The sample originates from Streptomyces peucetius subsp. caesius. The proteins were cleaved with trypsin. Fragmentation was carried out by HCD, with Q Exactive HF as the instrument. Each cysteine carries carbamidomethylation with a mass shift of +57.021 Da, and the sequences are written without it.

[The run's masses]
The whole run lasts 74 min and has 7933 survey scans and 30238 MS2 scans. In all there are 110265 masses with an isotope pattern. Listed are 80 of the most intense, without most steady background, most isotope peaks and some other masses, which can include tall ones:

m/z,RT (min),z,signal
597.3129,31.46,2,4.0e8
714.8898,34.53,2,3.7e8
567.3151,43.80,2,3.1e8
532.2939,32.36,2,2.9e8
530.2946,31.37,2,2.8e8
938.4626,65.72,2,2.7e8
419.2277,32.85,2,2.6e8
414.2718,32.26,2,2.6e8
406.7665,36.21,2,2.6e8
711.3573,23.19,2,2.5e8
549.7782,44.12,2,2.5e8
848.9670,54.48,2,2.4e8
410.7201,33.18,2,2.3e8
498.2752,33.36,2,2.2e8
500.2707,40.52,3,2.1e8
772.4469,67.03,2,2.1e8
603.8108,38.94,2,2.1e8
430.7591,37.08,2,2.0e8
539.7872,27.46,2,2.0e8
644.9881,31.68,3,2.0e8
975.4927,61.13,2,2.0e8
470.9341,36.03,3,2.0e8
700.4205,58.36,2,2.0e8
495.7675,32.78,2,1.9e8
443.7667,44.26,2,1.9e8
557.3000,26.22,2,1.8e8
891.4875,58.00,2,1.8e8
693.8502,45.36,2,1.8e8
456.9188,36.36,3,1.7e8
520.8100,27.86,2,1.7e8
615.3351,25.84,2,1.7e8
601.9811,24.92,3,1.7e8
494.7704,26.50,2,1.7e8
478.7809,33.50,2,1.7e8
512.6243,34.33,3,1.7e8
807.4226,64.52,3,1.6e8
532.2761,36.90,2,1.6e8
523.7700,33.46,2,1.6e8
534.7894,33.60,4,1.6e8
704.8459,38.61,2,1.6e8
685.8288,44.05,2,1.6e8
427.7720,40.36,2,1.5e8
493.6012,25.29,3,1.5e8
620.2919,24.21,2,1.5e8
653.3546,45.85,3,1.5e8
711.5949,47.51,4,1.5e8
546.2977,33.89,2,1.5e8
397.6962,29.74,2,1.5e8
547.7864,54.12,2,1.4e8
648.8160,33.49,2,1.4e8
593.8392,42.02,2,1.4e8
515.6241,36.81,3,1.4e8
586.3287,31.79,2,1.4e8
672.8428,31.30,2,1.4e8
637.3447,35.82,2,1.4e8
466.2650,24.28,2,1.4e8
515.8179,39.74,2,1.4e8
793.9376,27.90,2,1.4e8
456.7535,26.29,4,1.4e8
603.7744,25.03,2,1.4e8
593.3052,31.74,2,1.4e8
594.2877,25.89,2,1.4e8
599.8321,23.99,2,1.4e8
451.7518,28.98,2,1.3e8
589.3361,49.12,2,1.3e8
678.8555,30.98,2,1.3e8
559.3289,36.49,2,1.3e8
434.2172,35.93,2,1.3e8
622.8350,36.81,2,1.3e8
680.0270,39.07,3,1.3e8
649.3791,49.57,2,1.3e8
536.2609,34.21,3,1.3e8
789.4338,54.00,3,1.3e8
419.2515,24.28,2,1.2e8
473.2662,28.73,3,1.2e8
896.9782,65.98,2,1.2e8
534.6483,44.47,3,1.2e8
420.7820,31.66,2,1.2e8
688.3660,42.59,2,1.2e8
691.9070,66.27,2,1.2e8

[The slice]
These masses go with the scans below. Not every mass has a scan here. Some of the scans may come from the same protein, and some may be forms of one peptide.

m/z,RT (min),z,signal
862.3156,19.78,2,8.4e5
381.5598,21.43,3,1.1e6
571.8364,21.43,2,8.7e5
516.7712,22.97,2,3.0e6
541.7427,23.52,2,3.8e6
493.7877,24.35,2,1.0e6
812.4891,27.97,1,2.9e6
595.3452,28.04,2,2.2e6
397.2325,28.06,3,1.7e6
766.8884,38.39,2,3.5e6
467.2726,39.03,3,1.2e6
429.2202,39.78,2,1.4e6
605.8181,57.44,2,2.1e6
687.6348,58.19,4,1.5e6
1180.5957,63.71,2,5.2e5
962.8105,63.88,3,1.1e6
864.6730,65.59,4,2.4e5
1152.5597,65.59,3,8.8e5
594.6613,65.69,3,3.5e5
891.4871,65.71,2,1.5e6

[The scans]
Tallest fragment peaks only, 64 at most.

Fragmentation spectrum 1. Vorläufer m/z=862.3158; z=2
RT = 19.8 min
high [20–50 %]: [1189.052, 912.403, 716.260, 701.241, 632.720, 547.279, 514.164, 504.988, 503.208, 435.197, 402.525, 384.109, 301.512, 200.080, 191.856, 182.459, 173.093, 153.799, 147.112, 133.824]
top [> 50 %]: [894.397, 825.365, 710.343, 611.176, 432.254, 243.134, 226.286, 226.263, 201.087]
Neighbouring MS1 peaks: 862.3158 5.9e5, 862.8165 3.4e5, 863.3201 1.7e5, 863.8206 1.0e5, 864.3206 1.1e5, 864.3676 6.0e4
Fragment matches: no ion series assigned
Best match: no peptide assigned

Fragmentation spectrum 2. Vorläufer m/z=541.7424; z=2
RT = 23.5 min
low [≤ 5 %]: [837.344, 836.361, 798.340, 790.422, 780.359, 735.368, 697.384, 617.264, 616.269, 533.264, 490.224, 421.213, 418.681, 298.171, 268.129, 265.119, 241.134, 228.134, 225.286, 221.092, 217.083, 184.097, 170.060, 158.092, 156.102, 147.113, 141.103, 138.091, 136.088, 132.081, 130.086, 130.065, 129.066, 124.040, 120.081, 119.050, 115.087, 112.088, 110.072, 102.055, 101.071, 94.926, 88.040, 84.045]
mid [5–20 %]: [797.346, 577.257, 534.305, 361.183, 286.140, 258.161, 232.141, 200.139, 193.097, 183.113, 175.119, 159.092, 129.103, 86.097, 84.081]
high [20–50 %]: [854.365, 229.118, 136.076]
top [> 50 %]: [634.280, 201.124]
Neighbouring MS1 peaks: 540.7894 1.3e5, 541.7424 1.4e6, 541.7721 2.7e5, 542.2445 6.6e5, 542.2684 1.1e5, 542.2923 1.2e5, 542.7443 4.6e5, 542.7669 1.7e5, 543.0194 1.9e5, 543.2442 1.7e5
Fragment matches:
84.05 → E-H2O immonium
86.10 → L/I immonium
88.04 → a1
102.06 → E immonium
112.09 → R-NH3 immonium
136.08 → Y immonium
158.09 → y1-NH3
175.12 → y1
193.10 → internal GY-CO
201.12 → a2
217.08 → internal SE
221.09 → internal GY
229.12 → b2
232.14 → y2
268.13 → b3-H2O
286.14 → b3
361.18 → y3
418.68 → y8-H2O^2+
490.22 → y4
577.26 → y5
616.27 → y6-H2O
634.28 → y6
797.35 → y7
836.36 → y8-H2O
837.34 → y8-NH3
854.37 → y8
Best match: DLGYGSEEGR (99%)

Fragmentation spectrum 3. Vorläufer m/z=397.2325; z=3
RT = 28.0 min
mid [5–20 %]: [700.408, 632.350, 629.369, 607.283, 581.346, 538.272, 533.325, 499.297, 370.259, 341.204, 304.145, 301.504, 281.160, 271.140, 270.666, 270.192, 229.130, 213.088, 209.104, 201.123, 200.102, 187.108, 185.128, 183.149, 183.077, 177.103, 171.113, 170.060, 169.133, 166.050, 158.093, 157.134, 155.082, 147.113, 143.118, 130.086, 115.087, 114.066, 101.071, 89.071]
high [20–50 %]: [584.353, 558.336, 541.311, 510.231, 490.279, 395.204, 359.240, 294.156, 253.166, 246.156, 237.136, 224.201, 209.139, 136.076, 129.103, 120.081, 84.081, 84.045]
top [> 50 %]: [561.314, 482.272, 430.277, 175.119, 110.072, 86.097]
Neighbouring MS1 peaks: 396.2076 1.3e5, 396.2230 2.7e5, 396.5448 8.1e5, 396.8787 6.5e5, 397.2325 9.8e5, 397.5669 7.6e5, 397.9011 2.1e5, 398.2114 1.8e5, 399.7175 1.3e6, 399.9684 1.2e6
Fragment matches:
84.05 → Q-NH3 immonium
86.10 → L/I immonium
101.07 → Q immonium
110.07 → H immonium
143.12 → internal VA-CO
155.08 → internal GP
157.13 → internal AL-CO
158.09 → y1-NH3
171.11 → internal VA
175.12 → y1
185.13 → internal AL
200.10 → internal AQ
209.14 → a2
229.13 → y2-NH3
237.14 → b2
246.16 → y2
271.14 → internal AAQ
281.16 → b6^2+
294.16 → b3
359.24 → y3
430.28 → y4
490.28 → b5
541.31 → y5-NH3
558.34 → y5
561.31 → b6
629.37 → y6
632.35 → b7
700.41 → y7
Best match: HVGPVAAQALAR (99%)
Protein: DNA ligase (ligA, A0ABY6IFE1)

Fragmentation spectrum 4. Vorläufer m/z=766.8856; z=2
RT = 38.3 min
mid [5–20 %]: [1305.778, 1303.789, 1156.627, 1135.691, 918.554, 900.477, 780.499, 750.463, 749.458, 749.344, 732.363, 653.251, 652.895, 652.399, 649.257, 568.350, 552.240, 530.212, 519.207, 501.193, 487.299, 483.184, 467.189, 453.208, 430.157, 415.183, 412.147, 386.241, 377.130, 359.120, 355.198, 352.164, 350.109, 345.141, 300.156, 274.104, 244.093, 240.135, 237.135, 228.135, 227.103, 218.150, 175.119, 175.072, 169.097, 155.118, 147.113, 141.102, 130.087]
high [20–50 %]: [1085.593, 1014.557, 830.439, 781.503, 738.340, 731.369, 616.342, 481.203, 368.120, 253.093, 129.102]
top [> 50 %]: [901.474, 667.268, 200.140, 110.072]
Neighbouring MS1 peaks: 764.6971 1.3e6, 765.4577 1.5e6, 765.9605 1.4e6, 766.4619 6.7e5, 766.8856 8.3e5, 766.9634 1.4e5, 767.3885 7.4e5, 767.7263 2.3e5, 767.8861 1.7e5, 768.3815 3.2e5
Fragment matches:
175.07 → b2
175.12 → y1
244.09 → b3-H2O
274.10 → internal SDA
345.14 → internal SDAA
359.12 → b4-H2O
377.13 → b4
415.18 → internal AVDE
430.16 → b5-H2O
487.30 → y4
501.19 → b6-H2O
519.21 → b6
616.34 → y5
731.37 → y6
830.44 → y7
901.47 → y8
1014.56 → y9
1085.59 → y10
1156.63 → y11
Best match: SSSDAALAVDEAQLR (99%)

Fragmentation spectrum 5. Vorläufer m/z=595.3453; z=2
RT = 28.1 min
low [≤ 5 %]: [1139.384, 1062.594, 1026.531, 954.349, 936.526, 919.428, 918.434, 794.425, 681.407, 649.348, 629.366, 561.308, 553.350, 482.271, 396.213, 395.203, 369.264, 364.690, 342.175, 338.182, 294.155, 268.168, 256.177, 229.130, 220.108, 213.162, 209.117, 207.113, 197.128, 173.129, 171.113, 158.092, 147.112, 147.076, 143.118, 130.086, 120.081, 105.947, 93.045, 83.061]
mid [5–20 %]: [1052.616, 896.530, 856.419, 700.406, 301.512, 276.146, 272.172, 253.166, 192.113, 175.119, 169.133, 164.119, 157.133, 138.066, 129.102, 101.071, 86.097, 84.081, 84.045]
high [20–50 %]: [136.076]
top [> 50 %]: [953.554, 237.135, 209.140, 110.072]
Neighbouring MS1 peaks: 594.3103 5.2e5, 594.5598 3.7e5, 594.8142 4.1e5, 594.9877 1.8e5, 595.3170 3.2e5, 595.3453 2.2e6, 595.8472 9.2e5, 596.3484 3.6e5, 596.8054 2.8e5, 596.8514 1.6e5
The same neutral mass as scan 3, at another charge and at about the same time. Shared peaks include that scan's b2, b3, b6, y1, y6 and y7.
Fragment matches:
84.05 → Q-NH3 immonium
86.10 → L/I immonium
101.07 → Q immonium
110.07 → H immonium
143.12 → internal VA-CO
158.09 → y1-NH3
169.13 → internal PV-CO
171.11 → internal VA
175.12 → y1
197.13 → internal PV
209.14 → a2
229.13 → y2-NH3
237.14 → b2
276.15 → b3-H2O
294.16 → b3
342.18 → internal AAQA
561.31 → b6
629.37 → y6
700.41 → y7
896.53 → y9
936.53 → y10-NH3
953.55 → y10
1052.62 → y11
Best match: HVGPVAAQALAR (99%)
Protein: DNA ligase (ligA, A0ABY6IFE1)

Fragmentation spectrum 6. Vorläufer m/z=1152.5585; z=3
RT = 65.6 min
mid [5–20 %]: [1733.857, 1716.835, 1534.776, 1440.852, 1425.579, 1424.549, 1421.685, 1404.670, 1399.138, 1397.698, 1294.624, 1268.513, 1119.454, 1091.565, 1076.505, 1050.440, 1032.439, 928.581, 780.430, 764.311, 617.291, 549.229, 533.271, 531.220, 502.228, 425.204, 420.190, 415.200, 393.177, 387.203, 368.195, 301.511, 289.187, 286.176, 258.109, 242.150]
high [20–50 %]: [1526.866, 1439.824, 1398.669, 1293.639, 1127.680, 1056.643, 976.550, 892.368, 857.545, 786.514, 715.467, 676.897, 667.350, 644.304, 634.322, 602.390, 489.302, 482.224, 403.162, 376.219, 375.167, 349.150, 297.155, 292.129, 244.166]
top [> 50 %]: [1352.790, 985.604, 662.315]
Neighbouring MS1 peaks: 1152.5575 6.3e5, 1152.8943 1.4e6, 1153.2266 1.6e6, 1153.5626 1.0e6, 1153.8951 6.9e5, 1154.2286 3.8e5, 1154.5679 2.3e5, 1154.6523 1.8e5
Fragment matches:
242.15 → internal QL
258.11 → b3
289.19 → y3
292.13 → internal YQ
297.16 → internal PQA
349.15 → internal GYQ
368.20 → internal PQAA
376.22 → y4
403.16 → b4-H2O
415.20 → internal PPGY
420.19 → internal AGYQ
489.30 → y5
502.23 → internal PPGYS
531.22 → b5-H2O
549.23 → b5
602.39 → y6
634.32 → a6
644.30 → b6-H2O
662.32 → b6
676.90 → y15^2+
715.47 → y7
786.51 → y8
857.55 → y9
928.58 → y10
985.60 → y11
1056.64 → y12
1076.51 → b10
1127.68 → y13
1352.79 → y15
1397.70 → y29^2+
1439.82 → y16
1526.87 → y17
Best match: EAGYQLPPGYSMMQGTSMSSPQAAGAAALLLSAAK (99%)

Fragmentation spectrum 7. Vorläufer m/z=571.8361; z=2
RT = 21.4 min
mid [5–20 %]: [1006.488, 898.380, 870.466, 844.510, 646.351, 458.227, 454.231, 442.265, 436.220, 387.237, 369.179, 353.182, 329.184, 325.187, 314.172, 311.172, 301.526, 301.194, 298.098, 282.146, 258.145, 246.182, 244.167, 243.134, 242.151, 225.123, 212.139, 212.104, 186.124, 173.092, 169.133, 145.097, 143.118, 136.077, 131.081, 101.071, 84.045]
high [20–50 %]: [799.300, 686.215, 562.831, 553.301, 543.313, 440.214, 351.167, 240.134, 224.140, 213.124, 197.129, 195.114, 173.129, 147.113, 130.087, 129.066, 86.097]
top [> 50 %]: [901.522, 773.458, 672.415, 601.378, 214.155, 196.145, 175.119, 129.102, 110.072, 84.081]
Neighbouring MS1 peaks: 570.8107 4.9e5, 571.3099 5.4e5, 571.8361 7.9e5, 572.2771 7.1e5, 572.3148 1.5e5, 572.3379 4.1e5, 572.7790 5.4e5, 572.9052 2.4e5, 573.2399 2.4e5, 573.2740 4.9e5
Fragment matches:
84.05 → Q-NH3 immonium
84.08 → K-NH3 immonium
86.10 → L/I immonium
101.07 → a1
175.12 → y1
214.16 → a2
224.14 → b2-H2O
225.12 → b2-NH3
242.15 → b2
282.15 → b3-NH3
301.19 → y6^2+
353.18 → b4-NH3
387.24 → y8^2+
442.27 → y10-H2O^2+
454.23 → b5-NH3
562.83 → prec-H2O^2+
601.38 → y6
672.42 → y7
773.46 → y8
844.51 → y9
901.52 → y10
Best match: QIGATAGGAIKR (90%); or QIGATAGAAVKR (5%)
Another sequence also explains some of the peaks.
Protein: Aldehyde dehydrogenase family protein (OGH68_07245, A0ABY6I2S5)

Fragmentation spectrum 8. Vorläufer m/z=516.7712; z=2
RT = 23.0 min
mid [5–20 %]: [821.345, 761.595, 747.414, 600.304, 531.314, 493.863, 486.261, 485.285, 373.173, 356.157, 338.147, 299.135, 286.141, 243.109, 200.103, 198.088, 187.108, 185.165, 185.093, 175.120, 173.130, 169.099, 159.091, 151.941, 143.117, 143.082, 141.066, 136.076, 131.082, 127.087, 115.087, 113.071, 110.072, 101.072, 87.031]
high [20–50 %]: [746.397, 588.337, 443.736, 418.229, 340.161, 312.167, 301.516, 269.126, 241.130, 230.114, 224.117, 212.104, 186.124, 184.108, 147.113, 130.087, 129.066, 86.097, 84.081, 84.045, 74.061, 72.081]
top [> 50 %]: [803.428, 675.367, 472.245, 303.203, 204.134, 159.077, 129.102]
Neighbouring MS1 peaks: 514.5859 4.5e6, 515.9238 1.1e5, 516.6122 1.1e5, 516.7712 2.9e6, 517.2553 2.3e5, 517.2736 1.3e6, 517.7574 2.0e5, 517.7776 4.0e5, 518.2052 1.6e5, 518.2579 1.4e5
Fragment matches:
72.08 → V immonium
74.06 → T immonium
84.08 → K-NH3 immonium
86.10 → L/I immonium
101.07 → a2
129.07 → b2
129.10 → y1-H2O
130.09 → y1-NH3
131.08 → internal GT-CO
141.07 → internal GT-H2O
147.11 → y1
159.08 → internal GT
186.12 → y2-H2O
187.11 → y2-NH3
204.13 → y2
212.10 → b3-H2O
230.11 → b3
269.13 → b4-H2O
286.14 → internal GID
303.20 → y3
340.16 → b5-H2O
373.17 → internal SGID
418.23 → y4
443.74 → y10-H2O^2+
472.25 → y11-H2O^2+
531.31 → y5
588.34 → y6
675.37 → y7
746.40 → y8
803.43 → y9
Best match: AGTGASGIDVGK (99%)

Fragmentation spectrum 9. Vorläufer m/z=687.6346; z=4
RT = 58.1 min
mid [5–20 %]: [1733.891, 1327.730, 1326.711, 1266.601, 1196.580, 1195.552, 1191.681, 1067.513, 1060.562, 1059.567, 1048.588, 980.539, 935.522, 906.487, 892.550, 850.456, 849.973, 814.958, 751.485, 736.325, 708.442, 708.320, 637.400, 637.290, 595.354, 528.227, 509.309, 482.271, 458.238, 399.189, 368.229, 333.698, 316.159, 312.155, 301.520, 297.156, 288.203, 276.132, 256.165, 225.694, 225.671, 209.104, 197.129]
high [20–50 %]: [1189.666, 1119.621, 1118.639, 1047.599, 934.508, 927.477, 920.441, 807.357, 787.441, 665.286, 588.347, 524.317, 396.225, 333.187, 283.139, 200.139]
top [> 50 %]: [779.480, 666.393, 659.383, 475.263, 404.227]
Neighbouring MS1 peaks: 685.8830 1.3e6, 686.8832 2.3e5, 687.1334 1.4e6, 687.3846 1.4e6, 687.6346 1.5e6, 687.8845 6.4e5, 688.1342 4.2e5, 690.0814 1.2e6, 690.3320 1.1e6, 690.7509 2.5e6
Fragment matches:
197.13 → internal PV
200.14 → internal AK
209.10 → internal HA
256.17 → b3
276.13 → internal FQ
283.14 → internal PGQ
312.16 → internal PVD
316.16 → y3-NH3
333.19 → y3
333.70 → b7^2+
396.23 → internal PGQI
399.19 → internal PVDS
404.23 → y4
458.24 → y5-NH3
475.26 → y5
509.31 → internal PGQII
528.23 → internal PVDSE
588.35 → y6
659.38 → y7
665.29 → internal PVDSEH
666.39 → b7
751.49 → a8
779.48 → b8
787.44 → y8
849.97 → b17^2+
892.55 → b9
906.49 → b18^2+
927.48 → y18^2+
934.51 → y9
1047.60 → y10
1118.64 → y11
1189.67 → y12
1326.71 → y13
Best match: ALAKPGQIIPVDSEHAALFQALAAGTR via the M+2 peak (99%)
Protein: 1-deoxy-D-xylulose 5-phosphate reductoisomerase (dxr, A0ABY6ICJ2)

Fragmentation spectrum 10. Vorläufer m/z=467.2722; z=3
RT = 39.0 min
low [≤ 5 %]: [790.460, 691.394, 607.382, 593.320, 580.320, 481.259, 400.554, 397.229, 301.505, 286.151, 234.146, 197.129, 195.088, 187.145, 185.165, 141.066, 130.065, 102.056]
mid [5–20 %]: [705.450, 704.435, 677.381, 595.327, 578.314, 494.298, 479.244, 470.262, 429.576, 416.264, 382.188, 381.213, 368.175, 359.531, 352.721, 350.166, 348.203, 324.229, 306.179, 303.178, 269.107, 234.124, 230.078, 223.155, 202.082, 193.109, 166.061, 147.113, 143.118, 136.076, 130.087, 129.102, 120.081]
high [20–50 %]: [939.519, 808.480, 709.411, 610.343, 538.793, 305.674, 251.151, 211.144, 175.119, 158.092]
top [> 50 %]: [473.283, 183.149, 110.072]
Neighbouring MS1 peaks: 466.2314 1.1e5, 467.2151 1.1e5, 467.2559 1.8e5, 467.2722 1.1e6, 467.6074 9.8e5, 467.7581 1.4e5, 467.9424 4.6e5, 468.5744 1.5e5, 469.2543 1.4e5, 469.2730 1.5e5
Fragment matches:
110.07 → H immonium
158.09 → y1-NH3
175.12 → y1
183.15 → a2
195.09 → internal HG
211.14 → b2
223.16 → internal LH-CO
251.15 → internal LH
269.11 → internal HM
286.15 → y3-NH3
303.18 → y3
305.67 → y6^2+
324.23 → b3
348.20 → internal PLH
359.53 → y10^3+
368.18 → internal HMV
382.19 → internal LHM
397.23 → y11^3+
416.26 → y4
429.58 → y12^3+
470.26 → y9^2+
473.28 → y5
479.24 → internal PLHM
481.26 → internal LHMV
538.79 → y10^2+
578.31 → internal PLHMV
593.32 → y6-NH3
610.34 → y6
677.38 → internal PLHMVV
691.39 → b6
709.41 → y7
790.46 → b7
808.48 → y8
939.52 → y9
Best match: LPLHMVVHGIGAR (99%)
Protein: DNA ligase (ligA, A0ABY6IFE1)

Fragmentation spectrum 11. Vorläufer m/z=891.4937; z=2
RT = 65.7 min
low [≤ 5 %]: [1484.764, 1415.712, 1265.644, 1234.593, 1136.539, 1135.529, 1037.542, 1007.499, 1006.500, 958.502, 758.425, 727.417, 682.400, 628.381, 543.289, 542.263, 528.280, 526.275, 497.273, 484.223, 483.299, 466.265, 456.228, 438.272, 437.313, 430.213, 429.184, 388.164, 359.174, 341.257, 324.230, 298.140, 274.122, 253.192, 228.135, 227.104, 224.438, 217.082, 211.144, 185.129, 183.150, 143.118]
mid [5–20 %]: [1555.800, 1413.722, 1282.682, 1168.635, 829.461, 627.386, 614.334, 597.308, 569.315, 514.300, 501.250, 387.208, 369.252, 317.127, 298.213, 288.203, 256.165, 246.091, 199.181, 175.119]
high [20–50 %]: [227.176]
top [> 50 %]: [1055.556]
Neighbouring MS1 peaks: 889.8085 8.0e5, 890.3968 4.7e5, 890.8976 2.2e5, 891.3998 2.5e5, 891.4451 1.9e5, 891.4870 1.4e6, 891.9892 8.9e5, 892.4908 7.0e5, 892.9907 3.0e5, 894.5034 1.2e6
Fragment matches:
175.12 → y1
183.15 → internal LP-CO
185.13 → internal LA
199.18 → a2
211.14 → internal LP
227.10 → internal PE
227.18 → b2
228.14 → internal NL
246.09 → internal MN
256.17 → internal LAA
274.12 → internal AAM
288.20 → y2
298.14 → internal PEA
298.21 → b3
317.13 → internal AMN
341.26 → a4
359.17 → internal MNL
369.25 → b4
387.21 → internal LAAM
388.16 → internal AAMN
429.18 → internal PEAM
430.21 → internal AMNL
456.23 → internal MNLP
497.27 → y4-NH3
514.30 → y4
528.28 → y9^2+
542.26 → internal PEAML
597.31 → b6-NH3
614.33 → b6
627.39 → y5
727.42 → b7
758.43 → y6
829.46 → y7
958.50 → y8
1037.54 → y9-H2O
1055.56 → y9
1168.64 → y10
1282.68 → y11
1413.72 → y12
1484.76 → y13
1555.80 → y14
Best match: ILAAMNLPEAMLPEIR (90%)

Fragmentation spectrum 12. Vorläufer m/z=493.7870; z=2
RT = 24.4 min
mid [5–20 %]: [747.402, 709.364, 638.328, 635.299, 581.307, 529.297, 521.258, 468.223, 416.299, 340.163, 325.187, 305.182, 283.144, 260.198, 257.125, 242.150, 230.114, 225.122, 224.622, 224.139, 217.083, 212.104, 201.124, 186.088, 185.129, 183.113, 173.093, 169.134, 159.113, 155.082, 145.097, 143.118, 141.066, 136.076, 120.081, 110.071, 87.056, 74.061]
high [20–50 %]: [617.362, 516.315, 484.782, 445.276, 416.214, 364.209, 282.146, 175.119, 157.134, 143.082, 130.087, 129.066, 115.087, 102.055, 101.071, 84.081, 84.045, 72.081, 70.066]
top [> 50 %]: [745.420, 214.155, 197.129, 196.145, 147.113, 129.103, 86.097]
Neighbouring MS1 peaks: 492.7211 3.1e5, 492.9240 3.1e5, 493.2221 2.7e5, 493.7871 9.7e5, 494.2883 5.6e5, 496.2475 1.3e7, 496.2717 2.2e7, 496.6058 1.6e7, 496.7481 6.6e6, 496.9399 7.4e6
Compared with scan 7, the neutral mass is about 156.10 Da lighter. The peaks in common include scan 7's b2. Moved by the same mass: that scan's y6 to 445.28 (y5 here), y7 to 516.32 (y6 here), y8 to 617.36 (y7 here), y10 to 745.42 (y9 here).
Fragment matches:
74.06 → T immonium
84.05 → Q-NH3 immonium
84.08 → K-NH3 immonium
86.10 → L/I immonium
101.07 → a1
129.07 → internal GA
129.10 → y1-H2O
130.09 → y1-NH3
145.10 → internal AT-CO
147.11 → y1
155.08 → internal AT-H2O
157.13 → internal AI-CO
173.09 → internal AT
185.13 → internal AI
186.09 → internal AGG
212.10 → internal GAT-H2O
214.16 → a2
224.14 → b2-H2O
225.12 → b2-NH3
230.11 → internal GAT
242.15 → b2
257.13 → internal AGGA
260.20 → y2
282.15 → b3-NH3
364.21 → y9-H2O^2+
445.28 → y5
484.78 → prec-H2O^2+
516.32 → y6
581.31 → b7-H2O
617.36 → y7
638.33 → b8-H2O
709.36 → b9-H2O
745.42 → y9
Best match: QIGATAGGAIK (99%)
Protein: Aldehyde dehydrogenase family protein (OGH68_07245, A0ABY6I2S5)

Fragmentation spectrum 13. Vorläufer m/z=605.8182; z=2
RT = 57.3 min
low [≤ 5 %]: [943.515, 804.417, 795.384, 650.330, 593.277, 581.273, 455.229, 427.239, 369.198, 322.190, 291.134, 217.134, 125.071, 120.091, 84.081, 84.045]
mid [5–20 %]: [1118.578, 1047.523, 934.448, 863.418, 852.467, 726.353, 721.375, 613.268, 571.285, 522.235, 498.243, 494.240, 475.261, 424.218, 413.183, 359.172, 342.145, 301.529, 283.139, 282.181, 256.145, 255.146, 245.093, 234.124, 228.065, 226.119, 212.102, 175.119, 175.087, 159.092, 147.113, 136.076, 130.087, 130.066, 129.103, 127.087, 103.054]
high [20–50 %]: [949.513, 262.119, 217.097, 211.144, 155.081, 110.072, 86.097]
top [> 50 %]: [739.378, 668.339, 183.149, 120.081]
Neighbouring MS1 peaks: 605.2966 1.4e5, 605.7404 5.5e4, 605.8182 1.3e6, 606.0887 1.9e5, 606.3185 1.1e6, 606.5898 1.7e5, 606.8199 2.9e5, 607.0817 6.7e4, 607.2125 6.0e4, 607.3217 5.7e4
Fragment matches:
84.08 → K-NH3 immonium
86.10 → L/I immonium
120.08 → F immonium
129.10 → y1-H2O
130.09 → y1-NH3
136.08 → Y immonium
147.11 → y1
183.15 → internal PL-CO
211.14 → internal PL
212.10 → internal NP
234.12 → a2
245.09 → b2-NH3
262.12 → b2
282.18 → internal PLA
342.15 → b3-NH3
359.17 → b3
424.22 → y4
455.23 → b4-NH3
475.26 → y9^2+
522.24 → internal PFGGY
571.29 → y5
668.34 → y6
739.38 → y7
852.47 → y8
949.51 → y9
Best match: FNPLAPFGGYK (99%)
Protein: Aldehyde dehydrogenase family protein (OGH68_07245, A0ABY6I2S5)

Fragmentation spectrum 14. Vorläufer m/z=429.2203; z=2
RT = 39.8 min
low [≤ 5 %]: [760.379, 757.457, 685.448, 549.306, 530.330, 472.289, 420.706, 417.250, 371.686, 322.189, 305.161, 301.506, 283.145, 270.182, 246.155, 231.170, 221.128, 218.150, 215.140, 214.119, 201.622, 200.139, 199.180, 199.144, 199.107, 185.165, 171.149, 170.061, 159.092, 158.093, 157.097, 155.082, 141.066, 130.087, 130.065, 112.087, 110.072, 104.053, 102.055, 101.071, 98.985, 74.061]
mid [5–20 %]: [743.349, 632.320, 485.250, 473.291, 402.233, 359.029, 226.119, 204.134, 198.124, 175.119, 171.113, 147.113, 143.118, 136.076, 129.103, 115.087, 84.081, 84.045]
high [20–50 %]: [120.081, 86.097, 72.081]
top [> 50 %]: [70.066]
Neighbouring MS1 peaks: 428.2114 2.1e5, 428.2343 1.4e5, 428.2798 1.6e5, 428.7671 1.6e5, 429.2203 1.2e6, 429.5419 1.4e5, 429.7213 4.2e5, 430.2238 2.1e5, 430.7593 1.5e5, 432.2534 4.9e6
Fragment matches: no ion series assigned
Best match: unidentified

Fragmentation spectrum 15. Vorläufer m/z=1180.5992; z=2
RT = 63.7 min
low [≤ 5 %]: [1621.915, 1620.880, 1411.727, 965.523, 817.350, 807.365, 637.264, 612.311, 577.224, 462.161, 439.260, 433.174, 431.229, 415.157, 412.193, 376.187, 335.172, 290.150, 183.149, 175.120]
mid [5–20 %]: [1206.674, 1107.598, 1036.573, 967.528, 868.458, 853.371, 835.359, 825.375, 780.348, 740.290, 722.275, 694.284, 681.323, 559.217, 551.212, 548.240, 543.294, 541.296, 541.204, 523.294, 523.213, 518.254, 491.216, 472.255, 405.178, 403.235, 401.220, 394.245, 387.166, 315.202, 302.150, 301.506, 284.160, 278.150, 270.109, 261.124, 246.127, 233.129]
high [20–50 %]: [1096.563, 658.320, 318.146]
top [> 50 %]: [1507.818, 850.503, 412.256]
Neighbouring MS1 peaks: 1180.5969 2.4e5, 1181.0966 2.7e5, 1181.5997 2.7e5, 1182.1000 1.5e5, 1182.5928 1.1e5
Fragment matches:
233.13 → internal PY-CO
261.12 → internal PY
270.11 → internal DGP
302.15 → internal PGF
315.20 → y3
318.15 → internal GPY
394.25 → y4-H2O
401.22 → internal PGFV
412.26 → y4
431.23 → internal GPYL
433.17 → internal YDGP
462.16 → b5-H2O
472.26 → internal PGFVA
523.29 → y5-H2O
541.30 → y5
543.29 → internal PGFVAA
559.22 → b6-H2O
577.22 → b6
722.28 → b7-H2O
740.29 → b7
825.38 → a8
835.36 → b8-H2O
850.50 → y8
853.37 → b8
965.52 → y9
1036.57 → y10
1107.60 → y11
1206.67 → y12
1507.82 → y15
1620.88 → y16
Best match: SGYDGPYLPGFVAADPIVEPPAK (99%)

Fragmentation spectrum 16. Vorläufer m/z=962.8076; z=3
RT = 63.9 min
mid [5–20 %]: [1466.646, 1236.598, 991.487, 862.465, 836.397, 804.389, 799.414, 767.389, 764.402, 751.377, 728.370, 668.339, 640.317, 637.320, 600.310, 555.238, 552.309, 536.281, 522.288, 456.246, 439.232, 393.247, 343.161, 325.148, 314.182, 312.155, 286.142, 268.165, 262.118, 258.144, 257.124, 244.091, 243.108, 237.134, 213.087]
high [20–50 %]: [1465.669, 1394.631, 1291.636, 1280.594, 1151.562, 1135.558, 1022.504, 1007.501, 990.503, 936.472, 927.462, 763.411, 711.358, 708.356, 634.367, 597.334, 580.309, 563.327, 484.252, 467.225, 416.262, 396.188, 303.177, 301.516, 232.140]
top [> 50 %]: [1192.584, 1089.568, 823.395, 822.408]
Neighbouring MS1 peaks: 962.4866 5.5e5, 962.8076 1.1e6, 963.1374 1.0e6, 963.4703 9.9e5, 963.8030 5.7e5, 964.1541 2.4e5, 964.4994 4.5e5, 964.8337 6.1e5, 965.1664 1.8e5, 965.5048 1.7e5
Fragment matches:
232.14 → y2
237.13 → b2
244.09 → internal NE
257.12 → internal NAA
262.12 → internal FN
268.17 → internal PAV
286.14 → internal VGE
303.18 → y3
416.26 → y4
536.28 → b5
563.33 → y5
600.31 → internal PAVFNA
634.37 → y6
711.36 → b15^2+
751.38 → b8
763.41 → y7
804.39 → b9-H2O
822.41 → b9
862.47 → y8
990.50 → b11
1022.50 → y9
1089.57 → b12
1151.56 → y10
1280.59 → y11
1394.63 → y12
1465.67 → y13
Best match: HVGELGGTAPAVFNAANEECVEAFLAGR (90%)
Protein: 1-deoxy-D-xylulose 5-phosphate reductoisomerase (dxr, A0ABY6ICJ2)

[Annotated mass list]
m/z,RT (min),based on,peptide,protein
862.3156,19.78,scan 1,unknown,-
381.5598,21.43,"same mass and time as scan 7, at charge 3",QIGATAGGAIKR,Aldehyde dehydrogenase family protein (A0ABY6I2S5)
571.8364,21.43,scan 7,QIGATAGGAIKR,Aldehyde dehydrogenase family protein (A0ABY6I2S5)
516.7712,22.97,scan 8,AGTGASGIDVGK,-
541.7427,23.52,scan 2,DLGYGSEEGR,-
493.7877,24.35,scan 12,QIGATAGGAIK,Aldehyde dehydrogenase family protein (A0ABY6I2S5)
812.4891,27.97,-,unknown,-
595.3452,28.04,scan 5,HVGPVAAQALAR,ligA
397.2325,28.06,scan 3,HVGPVAAQALAR,ligA
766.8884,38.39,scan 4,SSSDAALAVDEAQLR,-
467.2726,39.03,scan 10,LPLHMVVHGIGAR,ligA
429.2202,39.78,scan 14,unknown,-
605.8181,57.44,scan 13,FNPLAPFGGYK,Aldehyde dehydrogenase family protein (A0ABY6I2S5)
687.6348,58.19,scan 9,ALAKPGQIIPVDSEHAALFQALAAGTR via the M+2 peak,dxr
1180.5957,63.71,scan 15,SGYDGPYLPGFVAADPIVEPPAK,-
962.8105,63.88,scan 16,HVGELGGTAPAVFNAANEECVEAFLAGR,dxr
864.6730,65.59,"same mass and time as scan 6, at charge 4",EAGYQLPPGYSMMQGTSMSSPQAAGAAALLLSAAK,-
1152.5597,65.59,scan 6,EAGYQLPPGYSMMQGTSMSSPQAAGAAALLLSAAK,-
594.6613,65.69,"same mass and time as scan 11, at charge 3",ILAAMNLPEAMLPEIR,-
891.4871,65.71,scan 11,ILAAMNLPEAMLPEIR,-

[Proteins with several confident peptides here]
- Scans 3, 5 and 10: 2 peptides of DNA ligase (ligA, A0ABY6IFE1). These scans cover residues 226-238 and 562-573 of its 726 residues.
- Scans 7, 12 and 13: 3 peptides of Aldehyde dehydrogenase family protein (OGH68_07245, A0ABY6I2S5). These scans cover residues 230-241 and 430-440 of its 464 residues.
- Scans 9 and 16: 2 peptides of 1-deoxy-D-xylulose 5-phosphate reductoisomerase (dxr, A0ABY6ICJ2). These scans cover residues 160-186 and 334-361 of its 416 residues.